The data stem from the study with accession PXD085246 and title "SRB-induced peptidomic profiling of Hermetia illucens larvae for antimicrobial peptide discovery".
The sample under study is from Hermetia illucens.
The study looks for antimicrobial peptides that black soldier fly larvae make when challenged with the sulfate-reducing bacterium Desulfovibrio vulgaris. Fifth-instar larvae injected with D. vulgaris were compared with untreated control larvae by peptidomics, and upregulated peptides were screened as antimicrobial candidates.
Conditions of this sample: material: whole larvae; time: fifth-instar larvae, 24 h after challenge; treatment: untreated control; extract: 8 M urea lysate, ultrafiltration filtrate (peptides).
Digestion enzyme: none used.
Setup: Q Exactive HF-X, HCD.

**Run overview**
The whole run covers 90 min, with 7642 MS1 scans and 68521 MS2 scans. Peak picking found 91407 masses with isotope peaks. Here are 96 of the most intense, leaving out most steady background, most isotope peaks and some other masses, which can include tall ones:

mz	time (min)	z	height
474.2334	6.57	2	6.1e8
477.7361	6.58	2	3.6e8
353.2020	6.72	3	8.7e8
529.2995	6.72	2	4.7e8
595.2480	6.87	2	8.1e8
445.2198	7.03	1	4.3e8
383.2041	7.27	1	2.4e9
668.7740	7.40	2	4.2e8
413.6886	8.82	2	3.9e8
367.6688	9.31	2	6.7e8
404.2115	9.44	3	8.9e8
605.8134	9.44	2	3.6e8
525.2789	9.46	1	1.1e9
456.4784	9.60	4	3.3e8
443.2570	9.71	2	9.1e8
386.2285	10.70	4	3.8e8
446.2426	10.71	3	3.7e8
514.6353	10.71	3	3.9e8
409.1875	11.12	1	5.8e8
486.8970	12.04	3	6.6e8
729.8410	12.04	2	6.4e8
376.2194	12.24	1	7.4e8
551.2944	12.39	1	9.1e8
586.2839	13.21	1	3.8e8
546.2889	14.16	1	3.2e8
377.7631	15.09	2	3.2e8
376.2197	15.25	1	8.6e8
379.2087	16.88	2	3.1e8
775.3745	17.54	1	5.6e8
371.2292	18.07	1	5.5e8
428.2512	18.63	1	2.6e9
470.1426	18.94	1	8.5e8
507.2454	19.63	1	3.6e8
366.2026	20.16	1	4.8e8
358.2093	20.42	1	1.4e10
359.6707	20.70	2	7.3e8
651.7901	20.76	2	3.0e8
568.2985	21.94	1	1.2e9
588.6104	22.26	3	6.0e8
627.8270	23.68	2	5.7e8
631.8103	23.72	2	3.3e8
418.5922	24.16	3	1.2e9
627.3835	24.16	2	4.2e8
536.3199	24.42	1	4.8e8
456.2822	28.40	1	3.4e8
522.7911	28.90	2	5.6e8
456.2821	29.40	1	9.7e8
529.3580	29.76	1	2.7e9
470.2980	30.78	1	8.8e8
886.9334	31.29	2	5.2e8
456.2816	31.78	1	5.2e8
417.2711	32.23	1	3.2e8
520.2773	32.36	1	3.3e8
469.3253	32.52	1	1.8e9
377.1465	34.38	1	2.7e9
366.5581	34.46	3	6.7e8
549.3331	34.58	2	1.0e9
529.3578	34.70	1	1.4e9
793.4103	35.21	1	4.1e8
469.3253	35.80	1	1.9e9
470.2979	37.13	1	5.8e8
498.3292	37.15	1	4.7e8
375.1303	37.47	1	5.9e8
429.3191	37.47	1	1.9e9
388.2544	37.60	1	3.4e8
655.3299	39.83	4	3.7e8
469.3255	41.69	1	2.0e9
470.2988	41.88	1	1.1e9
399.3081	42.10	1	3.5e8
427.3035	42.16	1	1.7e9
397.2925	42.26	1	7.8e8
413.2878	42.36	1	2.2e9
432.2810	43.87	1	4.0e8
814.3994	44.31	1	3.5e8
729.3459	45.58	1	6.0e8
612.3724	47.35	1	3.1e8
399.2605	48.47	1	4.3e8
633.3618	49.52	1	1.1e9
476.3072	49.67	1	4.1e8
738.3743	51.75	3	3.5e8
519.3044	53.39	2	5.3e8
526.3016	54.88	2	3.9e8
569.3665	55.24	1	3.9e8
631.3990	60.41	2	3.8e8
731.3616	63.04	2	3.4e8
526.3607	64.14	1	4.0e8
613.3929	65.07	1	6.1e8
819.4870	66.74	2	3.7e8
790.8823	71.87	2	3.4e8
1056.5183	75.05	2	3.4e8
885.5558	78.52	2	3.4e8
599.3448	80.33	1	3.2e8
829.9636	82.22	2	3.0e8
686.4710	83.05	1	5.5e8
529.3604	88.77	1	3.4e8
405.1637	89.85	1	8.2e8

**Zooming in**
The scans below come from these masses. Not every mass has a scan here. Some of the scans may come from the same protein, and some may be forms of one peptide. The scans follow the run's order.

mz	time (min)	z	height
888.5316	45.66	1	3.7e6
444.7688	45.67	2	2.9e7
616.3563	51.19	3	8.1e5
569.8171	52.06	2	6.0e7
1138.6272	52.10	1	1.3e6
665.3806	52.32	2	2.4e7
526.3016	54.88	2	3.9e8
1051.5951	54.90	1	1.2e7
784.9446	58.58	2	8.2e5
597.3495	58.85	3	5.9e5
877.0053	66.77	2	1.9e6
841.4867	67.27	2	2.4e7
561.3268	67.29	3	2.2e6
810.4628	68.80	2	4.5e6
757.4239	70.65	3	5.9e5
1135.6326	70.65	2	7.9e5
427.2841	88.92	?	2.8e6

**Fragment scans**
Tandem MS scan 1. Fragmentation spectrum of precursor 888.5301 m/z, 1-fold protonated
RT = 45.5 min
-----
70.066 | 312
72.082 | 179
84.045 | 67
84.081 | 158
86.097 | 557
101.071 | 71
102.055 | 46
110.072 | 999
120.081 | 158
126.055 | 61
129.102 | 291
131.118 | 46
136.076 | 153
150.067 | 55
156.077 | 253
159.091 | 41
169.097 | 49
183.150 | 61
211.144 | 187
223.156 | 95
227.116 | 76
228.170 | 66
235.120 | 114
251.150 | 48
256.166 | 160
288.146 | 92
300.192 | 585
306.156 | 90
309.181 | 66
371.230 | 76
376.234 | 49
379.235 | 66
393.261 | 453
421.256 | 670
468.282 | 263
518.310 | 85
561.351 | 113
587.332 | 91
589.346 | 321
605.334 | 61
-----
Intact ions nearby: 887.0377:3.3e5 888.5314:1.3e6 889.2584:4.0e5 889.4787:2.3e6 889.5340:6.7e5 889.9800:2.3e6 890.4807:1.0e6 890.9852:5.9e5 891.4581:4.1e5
Call: GLLHPAPLA (0.99)
From: Larval cuticle protein A2B (HERILL_LOCUS6310, A0A7R8YT67)
Ions assigned: 70.066 is immonium P, 86.097 is immonium L/I, 110.072 is immonium H, 169.097 is internal PA, 183.150 is internal PL-CO, 211.144 is internal PL, 223.156 is internal LH-CO, 235.120 is internal HP, 251.150 is internal LH, 300.192 is y3+, 306.156 is internal HPA, 371.230 is y4+, 379.235 is internal PAPL, 393.261 is a4+, 421.256 is b4+, 468.282 is y5+, 518.310 is b5+, 561.351 is a6+, 589.346 is b6+

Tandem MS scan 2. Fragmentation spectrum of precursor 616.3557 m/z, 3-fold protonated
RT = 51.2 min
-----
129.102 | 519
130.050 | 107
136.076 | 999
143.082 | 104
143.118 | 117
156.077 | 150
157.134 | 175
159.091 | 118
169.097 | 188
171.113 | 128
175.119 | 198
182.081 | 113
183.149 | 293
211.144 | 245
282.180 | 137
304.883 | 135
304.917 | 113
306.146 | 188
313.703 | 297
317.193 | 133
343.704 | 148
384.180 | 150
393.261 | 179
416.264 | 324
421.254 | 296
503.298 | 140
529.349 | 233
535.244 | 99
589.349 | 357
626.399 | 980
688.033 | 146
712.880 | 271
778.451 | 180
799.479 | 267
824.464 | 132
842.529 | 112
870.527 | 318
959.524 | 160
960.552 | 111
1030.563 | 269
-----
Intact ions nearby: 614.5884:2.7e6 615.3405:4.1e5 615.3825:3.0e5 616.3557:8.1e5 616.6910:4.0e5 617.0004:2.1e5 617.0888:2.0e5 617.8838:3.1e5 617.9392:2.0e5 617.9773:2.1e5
Call: GLLHPAPLAYSTPLVAAR (0.99)
From: Larval cuticle protein A2B (HERILL_LOCUS6310, A0A7R8YT67)
Ions assigned: 136.076 is immonium Y, 143.082 is internal AA, 143.118 is a2+, 169.097 is internal PA, 171.113 is b2+, 175.119 is y1+, 183.149 is internal PL-CO, 211.144 is internal PL, 282.180 is internal APL, 313.703 is y6++, 317.193 is y3+, 343.704 is b7++, 393.261 is a4+, 416.264 is y4+, 421.254 is b4+, 529.349 is y5+, 589.349 is b6+, 626.399 is y6+, 799.479 is b8+, 842.529 is a9+, 870.527 is b9+, 959.524 is y9-H2O+, 1030.563 is y10-H2O+

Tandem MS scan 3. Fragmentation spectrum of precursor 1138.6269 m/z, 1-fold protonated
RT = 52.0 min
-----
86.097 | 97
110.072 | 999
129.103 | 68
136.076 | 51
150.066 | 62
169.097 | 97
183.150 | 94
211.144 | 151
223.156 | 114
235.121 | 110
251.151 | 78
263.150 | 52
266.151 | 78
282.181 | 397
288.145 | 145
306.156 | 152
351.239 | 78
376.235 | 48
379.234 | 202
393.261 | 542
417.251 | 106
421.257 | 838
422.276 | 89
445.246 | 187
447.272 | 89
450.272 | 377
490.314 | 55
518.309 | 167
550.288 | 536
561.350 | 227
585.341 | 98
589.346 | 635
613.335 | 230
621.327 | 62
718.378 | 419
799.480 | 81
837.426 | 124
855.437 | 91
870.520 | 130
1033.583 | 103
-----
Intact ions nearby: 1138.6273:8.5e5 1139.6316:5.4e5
Against scan 1, the neutral mass is about 250.10 Da heavier. Shared peaks include scan 1's b4+, b5+ and b6+. Moved by the same mass: that scan's y3+ to 550.288 (y5+ here), y4+ to 621.327 (y6+ here), y5+ to 718.378 (y7+ here).
Call: GLLHPAPLAYS (0.99)
From: Larval cuticle protein A2B (HERILL_LOCUS6310, A0A7R8YT67)
Ions assigned: 86.097 is immonium L/I, 110.072 is immonium H, 136.076 is immonium Y, 169.097 is internal PA, 183.150 is internal PL-CO, 211.144 is internal PL, 223.156 is internal LH-CO, 235.121 is internal HP, 251.151 is internal LH, 266.151 is internal PAP, 282.181 is internal APL, 306.156 is internal HPA, 379.234 is internal PAPL, 393.261 is a4+, 421.257 is b4+, 445.246 is internal PLAY, 450.272 is internal PAPLA, 490.314 is a5+, 518.309 is b5+, 550.288 is y5+, 561.350 is a6+, 589.346 is b6+, 613.335 is internal PAPLAY, 621.327 is y6+, 718.378 is y7+, 799.480 is b8+, 837.426 is y8-H2O+, 855.437 is y8+, 870.520 is b9+, 1033.583 is b10+

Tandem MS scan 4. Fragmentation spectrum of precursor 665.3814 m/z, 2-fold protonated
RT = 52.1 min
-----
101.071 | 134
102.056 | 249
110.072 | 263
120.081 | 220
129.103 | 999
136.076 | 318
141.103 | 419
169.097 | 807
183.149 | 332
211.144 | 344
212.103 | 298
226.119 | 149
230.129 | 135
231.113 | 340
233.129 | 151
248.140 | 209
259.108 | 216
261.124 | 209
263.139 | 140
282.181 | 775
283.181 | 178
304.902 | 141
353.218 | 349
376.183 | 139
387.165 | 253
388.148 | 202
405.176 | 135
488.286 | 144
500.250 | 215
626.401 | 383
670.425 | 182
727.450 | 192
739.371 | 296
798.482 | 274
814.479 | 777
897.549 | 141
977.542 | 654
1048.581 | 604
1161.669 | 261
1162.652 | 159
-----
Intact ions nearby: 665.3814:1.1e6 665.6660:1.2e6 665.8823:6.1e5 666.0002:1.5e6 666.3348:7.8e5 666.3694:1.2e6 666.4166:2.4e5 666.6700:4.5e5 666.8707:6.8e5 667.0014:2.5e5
Call: APLAYSTPLVAAR (0.99)
From: Larval cuticle protein A2B (HERILL_LOCUS6310, A0A7R8YT67)
Ions assigned: 136.076 is immonium Y, 141.103 is a2+, 169.097 is b2+, 183.149 is internal PL-CO, 211.144 is internal PL, 282.181 is b3+, 353.218 is b4+, 626.401 is y6+, 727.450 is y7+, 814.479 is y8+, 977.542 is y9+, 1048.581 is y10+, 1161.669 is y11+

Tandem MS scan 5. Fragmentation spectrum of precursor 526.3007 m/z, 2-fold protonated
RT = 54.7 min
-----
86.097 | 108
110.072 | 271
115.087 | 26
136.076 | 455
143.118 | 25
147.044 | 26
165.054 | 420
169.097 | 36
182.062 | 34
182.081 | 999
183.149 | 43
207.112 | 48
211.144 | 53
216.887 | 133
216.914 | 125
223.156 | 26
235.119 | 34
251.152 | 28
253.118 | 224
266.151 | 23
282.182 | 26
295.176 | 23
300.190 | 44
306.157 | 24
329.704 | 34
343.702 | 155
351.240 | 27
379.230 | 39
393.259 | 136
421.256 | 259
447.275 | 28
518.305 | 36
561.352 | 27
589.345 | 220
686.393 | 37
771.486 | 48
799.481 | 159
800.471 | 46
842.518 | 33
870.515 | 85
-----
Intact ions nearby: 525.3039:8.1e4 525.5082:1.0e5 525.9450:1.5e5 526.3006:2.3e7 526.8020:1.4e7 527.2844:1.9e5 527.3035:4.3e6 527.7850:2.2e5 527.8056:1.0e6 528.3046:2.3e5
Compared with scan 3, the neutral mass is about 87.03 Da lighter. The peaks in common include scan 3's b4+, b5+, b6+, b8+ and b9+.
Call: GLLHPAPLAY (0.99)
From: Larval cuticle protein A2B (HERILL_LOCUS6310, A0A7R8YT67)
Ions assigned: 86.097 is immonium L/I, 110.072 is immonium H, 136.076 is immonium Y, 143.118 is a2+, 169.097 is internal PA, 182.081 is y1+, 183.149 is internal PL-CO, 211.144 is internal PL, 223.156 is internal LH-CO, 235.119 is internal HP, 251.152 is internal LH, 253.118 is y2+, 266.151 is internal PAP, 282.182 is internal APL, 295.176 is b6++, 306.157 is internal HPA, 343.702 is b7++, 379.230 is internal PAPL, 393.259 is a4+, 421.256 is b4+, 518.305 is b5+, 561.352 is a6+, 589.345 is b6+, 686.393 is b7+, 771.486 is a8+, 799.481 is b8+, 842.518 is a9+, 870.515 is b9+

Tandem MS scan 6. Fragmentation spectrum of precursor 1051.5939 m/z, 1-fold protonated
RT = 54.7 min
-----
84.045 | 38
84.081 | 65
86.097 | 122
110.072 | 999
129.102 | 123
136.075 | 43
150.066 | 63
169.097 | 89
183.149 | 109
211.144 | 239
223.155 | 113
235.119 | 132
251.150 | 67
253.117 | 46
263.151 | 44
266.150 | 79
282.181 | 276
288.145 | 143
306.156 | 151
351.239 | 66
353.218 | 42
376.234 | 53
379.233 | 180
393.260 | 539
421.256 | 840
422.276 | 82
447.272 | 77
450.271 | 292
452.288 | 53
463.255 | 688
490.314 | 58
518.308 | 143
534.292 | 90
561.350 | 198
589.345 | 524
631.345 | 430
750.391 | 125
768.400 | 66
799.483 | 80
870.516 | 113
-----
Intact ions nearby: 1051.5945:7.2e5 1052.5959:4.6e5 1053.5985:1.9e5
Same neutral mass as scan 5, in a different charge state and at about the same time. The peaks in common include scan 5's b4+, b5+, b6+, b8+, b9+ and y2+.
Call: GLLHPAPLAY (0.99)
From: Larval cuticle protein A2B (HERILL_LOCUS6310, A0A7R8YT67)
Ions assigned: 86.097 is immonium L/I, 110.072 is immonium H, 136.075 is immonium Y, 169.097 is internal PA, 183.149 is internal PL-CO, 211.144 is internal PL, 223.155 is internal LH-CO, 235.119 is internal HP, 251.150 is internal LH, 253.117 is y2+, 266.150 is internal PAP, 282.181 is internal APL, 306.156 is internal HPA, 353.218 is internal APLA, 379.233 is internal PAPL, 393.260 is a4+, 421.256 is b4+, 450.271 is internal PAPLA, 463.255 is y4+, 490.314 is a5+, 518.308 is b5+, 534.292 is y5+, 561.350 is a6+, 589.345 is b6+, 631.345 is y6+, 768.400 is y7+, 799.483 is b8+, 870.516 is b9+

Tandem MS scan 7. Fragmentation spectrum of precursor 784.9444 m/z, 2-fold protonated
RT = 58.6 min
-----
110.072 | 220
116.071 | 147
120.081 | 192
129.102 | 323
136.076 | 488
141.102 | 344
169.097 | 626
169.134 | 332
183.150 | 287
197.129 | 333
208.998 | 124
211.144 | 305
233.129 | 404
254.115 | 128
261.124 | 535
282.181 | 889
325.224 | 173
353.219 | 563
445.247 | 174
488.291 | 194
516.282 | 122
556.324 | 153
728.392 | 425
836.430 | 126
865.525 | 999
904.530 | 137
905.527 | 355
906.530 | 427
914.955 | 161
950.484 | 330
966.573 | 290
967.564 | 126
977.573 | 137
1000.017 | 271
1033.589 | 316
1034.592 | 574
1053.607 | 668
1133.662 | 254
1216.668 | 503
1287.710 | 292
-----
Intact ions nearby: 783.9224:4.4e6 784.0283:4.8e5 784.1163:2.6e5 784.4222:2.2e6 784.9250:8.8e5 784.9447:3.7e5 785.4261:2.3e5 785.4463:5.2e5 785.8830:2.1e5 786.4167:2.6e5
Against scan 4, this peptide measures about 239.13 Da heavier. Shared peaks include that scan's b2+, b3+ and b4+. Shifted by that mass: scan 4's y6+ to 865.525 (y9+ here), y7+ to 966.573 (y10+ here), y8+ to 1053.607 (y11+ here), y9+ to 1216.668 (y12+ here), y10+ to 1287.710 (y13+ here).
Call: APLAYSTPLVAARAAP (0.99)
From: Larval cuticle protein A2B (HERILL_LOCUS6310, A0A7R8YT67)
Ions assigned: 116.071 is y1+, 136.076 is immonium Y, 141.102 is a2+, 169.097 is b2+, 183.150 is internal PL-CO, 211.144 is internal PL, 282.181 is b3+, 325.224 is a4+, 353.219 is b4+, 445.247 is internal PLAY, 516.282 is b5+, 556.324 is y6+, 865.525 is y9+, 966.573 is y10+, 1053.607 is y11+, 1216.668 is y12+, 1287.710 is y13+

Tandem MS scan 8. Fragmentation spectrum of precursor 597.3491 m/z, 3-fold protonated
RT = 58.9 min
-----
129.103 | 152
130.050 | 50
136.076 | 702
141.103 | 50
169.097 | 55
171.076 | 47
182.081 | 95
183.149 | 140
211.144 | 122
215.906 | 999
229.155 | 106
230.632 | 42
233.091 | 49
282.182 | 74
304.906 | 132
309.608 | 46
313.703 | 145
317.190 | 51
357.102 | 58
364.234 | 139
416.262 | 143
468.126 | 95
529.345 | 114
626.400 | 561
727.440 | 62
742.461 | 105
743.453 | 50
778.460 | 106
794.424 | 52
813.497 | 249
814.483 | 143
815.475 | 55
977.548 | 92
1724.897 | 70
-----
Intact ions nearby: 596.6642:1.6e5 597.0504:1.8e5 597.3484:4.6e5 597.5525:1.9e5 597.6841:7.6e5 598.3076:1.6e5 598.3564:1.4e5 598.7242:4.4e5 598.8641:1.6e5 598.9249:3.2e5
Compared with scan 2, this peptide measures about 57.02 Da lighter. Recurring here: scan 2's y3+, y4+, y5+, y6+ and y6++. Shifted by that mass: that scan's b4+ to 364.234 (b3+ here), b8+ to 742.461 (b7+ here), b9+ to 813.497 (b8+ here).
Call: LLHPAPLAYSTPLVAAR (0.99)
From: Larval cuticle protein A2B (HERILL_LOCUS6310, A0A7R8YT67)
Ions assigned: 136.076 is immonium Y, 141.103 is internal PA-CO, 169.097 is internal PA, 183.149 is internal PL-CO, 211.144 is internal PL, 282.182 is internal APL, 313.703 is y6++, 317.190 is y3+, 364.234 is b3+, 416.262 is y4+, 529.345 is y5+, 626.400 is y6+, 727.440 is y7+, 742.461 is b7+, 813.497 is b8+, 814.483 is y8+, 977.548 is y9+

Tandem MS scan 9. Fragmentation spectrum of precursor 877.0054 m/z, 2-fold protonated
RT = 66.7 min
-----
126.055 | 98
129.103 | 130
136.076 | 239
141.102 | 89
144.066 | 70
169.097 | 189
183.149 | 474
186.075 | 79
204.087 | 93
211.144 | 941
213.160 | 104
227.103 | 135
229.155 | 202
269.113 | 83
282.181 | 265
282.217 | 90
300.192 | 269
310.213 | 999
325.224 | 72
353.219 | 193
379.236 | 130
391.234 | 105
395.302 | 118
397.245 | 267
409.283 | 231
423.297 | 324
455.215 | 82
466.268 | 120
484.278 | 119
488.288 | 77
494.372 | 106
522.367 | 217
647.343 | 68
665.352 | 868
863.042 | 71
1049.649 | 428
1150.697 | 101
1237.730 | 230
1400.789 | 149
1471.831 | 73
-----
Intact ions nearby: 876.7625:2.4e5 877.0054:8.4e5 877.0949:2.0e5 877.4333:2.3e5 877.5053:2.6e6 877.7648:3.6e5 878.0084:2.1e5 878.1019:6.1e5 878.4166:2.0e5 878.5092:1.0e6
Relative to scan 7, the neutral mass is about 184.12 Da heavier. The peaks in common include scan 7's b2+, b3+ and b4+. Shifted by that mass: scan 7's y1+ to 300.192 (y3+ here), y9+ to 1049.649 (y11+ here), y10+ to 1150.697 (y12+ here), y11+ to 1237.730 (y13+ here), y12+ to 1400.789 (y14+ here).
Call: APLAYSTPLVAARAAPLA (0.90)
From: Larval cuticle protein A2B (HERILL_LOCUS6310, A0A7R8YT67)
Ions assigned: 136.076 is immonium Y, 141.102 is a2+, 169.097 is b2+, 282.181 is b3+, 300.192 is y3+, 310.213 is internal PLV, 325.224 is a4+, 353.219 is b4+, 1049.649 is y11+, 1150.697 is y12+, 1237.730 is y13+, 1400.789 is y14+, 1471.831 is y15+

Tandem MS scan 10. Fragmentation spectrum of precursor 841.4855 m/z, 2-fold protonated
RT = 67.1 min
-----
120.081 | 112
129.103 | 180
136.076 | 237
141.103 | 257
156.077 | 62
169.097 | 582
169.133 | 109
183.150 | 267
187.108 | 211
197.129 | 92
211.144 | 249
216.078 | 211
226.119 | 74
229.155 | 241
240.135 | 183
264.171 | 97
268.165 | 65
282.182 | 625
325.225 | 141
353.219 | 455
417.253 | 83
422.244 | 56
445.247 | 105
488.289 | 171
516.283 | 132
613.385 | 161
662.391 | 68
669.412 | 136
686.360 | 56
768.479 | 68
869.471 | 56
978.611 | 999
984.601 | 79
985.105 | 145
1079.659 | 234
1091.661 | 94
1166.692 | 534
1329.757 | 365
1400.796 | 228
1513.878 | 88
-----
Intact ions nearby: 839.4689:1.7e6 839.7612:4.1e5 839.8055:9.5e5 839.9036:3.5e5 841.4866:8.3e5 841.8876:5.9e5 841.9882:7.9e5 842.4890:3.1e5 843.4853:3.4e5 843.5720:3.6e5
Compared with scan 9, this peptide measures about 71.04 Da lighter. Recurring here: scan 9's b2+, b3+ and b4+. Shifted by that mass: scan 9's y3+ to 229.155 (y2+ here), y11+ to 978.611 (y10+ here), y12+ to 1079.659 (y11+ here), y13+ to 1166.692 (y12+ here), y14+ to 1329.757 (y13+ here).
Call: APLAYSTPLVAARAAPL (0.99)
From: Larval cuticle protein A2B (HERILL_LOCUS6310, A0A7R8YT67)
Ions assigned: 136.076 is immonium Y, 141.103 is a2+, 169.097 is b2+, 211.144 is y2-H2O+, 229.155 is y2+, 240.135 is internal AAP, 264.171 is b3-H2O+, 282.182 is b3+, 325.225 is a4+, 353.219 is b4+, 445.247 is internal PLAY, 488.289 is a5+, 516.283 is b5+, 669.412 is y7+, 768.479 is y8+, 978.611 is y10+, 1079.659 is y11+, 1166.692 is y12+, 1329.757 is y13+, 1400.796 is y14+, 1513.878 is y15+

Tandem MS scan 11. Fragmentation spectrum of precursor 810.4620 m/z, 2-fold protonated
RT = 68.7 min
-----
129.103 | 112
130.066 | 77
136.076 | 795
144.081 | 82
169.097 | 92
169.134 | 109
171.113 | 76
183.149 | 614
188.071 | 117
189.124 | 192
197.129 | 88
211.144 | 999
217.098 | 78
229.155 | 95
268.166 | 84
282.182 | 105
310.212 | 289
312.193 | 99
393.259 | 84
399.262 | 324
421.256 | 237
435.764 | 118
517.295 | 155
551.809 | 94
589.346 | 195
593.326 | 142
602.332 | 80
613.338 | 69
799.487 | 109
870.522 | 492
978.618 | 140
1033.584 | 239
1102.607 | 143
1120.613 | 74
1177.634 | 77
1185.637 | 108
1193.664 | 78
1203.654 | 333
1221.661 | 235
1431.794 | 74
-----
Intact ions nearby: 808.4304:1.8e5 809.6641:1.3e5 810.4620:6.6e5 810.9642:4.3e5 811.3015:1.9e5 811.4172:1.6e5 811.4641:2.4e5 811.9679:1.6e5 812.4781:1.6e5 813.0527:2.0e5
Relative to scan 2, the neutral mass is about 227.14 Da lighter. Shared peaks include scan 2's b2+, b4+, b6+, b8+ and b9+. Shifted by that mass: that scan's y4+ to 189.124 (y2+ here), y6+ to 399.262 (y4+ here).
Call: GLLHPAPLAYSTPLVA (0.99)
From: Larval cuticle protein A2B (HERILL_LOCUS6310, A0A7R8YT67)
Ions assigned: 136.076 is immonium Y, 169.097 is internal PA, 171.113 is b2+, 183.149 is internal PL-CO, 189.124 is y2+, 211.144 is internal PL, 282.182 is internal APL, 310.212 is internal PLV, 312.193 is internal TPL, 393.259 is a4+, 399.262 is y4+, 421.256 is b4+, 435.764 is b9++, 517.295 is b10++, 551.809 is b11-H2O++, 589.346 is b6+, 602.332 is b12-H2O++, 613.338 is internal PAPLAY, 799.487 is b8+, 870.522 is b9+, 1033.584 is b10+, 1102.607 is y11+, 1120.613 is b11+, 1193.664 is a12+, 1203.654 is b12-H2O+, 1221.661 is b12+, 1431.794 is b14+

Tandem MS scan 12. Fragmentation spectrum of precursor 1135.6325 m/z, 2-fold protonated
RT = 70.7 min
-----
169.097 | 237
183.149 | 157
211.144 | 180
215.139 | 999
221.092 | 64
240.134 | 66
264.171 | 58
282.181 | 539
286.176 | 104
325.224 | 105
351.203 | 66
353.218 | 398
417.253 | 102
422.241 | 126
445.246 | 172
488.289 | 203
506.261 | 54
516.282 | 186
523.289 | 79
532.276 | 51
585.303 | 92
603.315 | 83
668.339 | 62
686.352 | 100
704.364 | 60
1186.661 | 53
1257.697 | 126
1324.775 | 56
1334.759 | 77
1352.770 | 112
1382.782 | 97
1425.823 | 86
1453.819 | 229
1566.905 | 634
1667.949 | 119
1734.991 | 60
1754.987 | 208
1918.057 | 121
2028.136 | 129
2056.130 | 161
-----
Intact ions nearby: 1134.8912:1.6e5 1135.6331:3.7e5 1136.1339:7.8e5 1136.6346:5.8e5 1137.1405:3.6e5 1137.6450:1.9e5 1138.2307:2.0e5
Against scan 9, this peptide measures about 517.25 Da heavier. The peaks in common include that scan's b2+, b3+ and b4+. Shifted by that mass: scan 9's y11+ to 1566.905 (y16+ here), y12+ to 1667.949 (y17+ here), y13+ to 1754.987 (y18+ here), y14+ to 1918.057 (y19+ here).
Call: APLAYSTPLVAARAAPLAYSAPV (0.99)
From: Larval cuticle protein A2B (HERILL_LOCUS6310, A0A7R8YT67)
Ions assigned: 169.097 is b2+, 183.149 is internal PL-CO, 211.144 is internal PL, 215.139 is y2+, 240.134 is internal AAP, 264.171 is b3-H2O+, 282.181 is b3+, 286.176 is y3+, 325.224 is a4+, 353.218 is b4+, 445.246 is internal PLAY, 488.289 is a5+, 516.282 is b5+, 532.276 is internal PLAYS, 585.303 is b6-H2O+, 603.315 is b6+, 686.352 is b7-H2O+, 704.364 is b7+, 1186.661 is y12+, 1257.697 is y13+, 1382.782 is b14+, 1425.823 is a15+, 1453.819 is b15+, 1566.905 is y16+, 1667.949 is y17+, 1734.991 is b18+, 1754.987 is y18+, 1918.057 is y19+, 2028.136 is a21+, 2056.130 is b21+

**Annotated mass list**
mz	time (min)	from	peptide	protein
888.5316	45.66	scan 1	GLLHPAPLA	Larval cuticle protein A2B (A0A7R8YT67)
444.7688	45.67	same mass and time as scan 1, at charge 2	GLLHPAPLA	Larval cuticle protein A2B (A0A7R8YT67)
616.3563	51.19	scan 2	GLLHPAPLAYSTPLVAAR	Larval cuticle protein A2B (A0A7R8YT67)
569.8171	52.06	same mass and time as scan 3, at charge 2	GLLHPAPLAYS	Larval cuticle protein A2B (A0A7R8YT67)
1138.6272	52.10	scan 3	GLLHPAPLAYS	Larval cuticle protein A2B (A0A7R8YT67)
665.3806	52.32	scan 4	APLAYSTPLVAAR	Larval cuticle protein A2B (A0A7R8YT67)
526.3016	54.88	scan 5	GLLHPAPLAY	Larval cuticle protein A2B (A0A7R8YT67)
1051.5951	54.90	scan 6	GLLHPAPLAY	Larval cuticle protein A2B (A0A7R8YT67)
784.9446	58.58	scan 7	APLAYSTPLVAARAAP	Larval cuticle protein A2B (A0A7R8YT67)
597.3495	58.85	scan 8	LLHPAPLAYSTPLVAAR	Larval cuticle protein A2B (A0A7R8YT67)
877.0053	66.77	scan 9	APLAYSTPLVAARAAPLA	Larval cuticle protein A2B (A0A7R8YT67)
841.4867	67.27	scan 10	APLAYSTPLVAARAAPL	Larval cuticle protein A2B (A0A7R8YT67)
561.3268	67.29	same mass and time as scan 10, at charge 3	APLAYSTPLVAARAAPL	Larval cuticle protein A2B (A0A7R8YT67)
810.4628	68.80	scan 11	GLLHPAPLAYSTPLVA	Larval cuticle protein A2B (A0A7R8YT67)
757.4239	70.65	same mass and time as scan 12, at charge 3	APLAYSTPLVAARAAPLAYSAPV	Larval cuticle protein A2B (A0A7R8YT67)
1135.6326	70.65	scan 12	APLAYSTPLVAARAAPLAYSAPV	Larval cuticle protein A2B (A0A7R8YT67)
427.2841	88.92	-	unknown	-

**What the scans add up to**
- Scans 1, 2, 3, 4, 5, 6, 7, 8, 9, 10, 11 and 12: 11 peptides of Larval cuticle protein A2B (HERILL_LOCUS6310, A0A7R8YT67). These scans cover residues 41-68 of its 225 residues.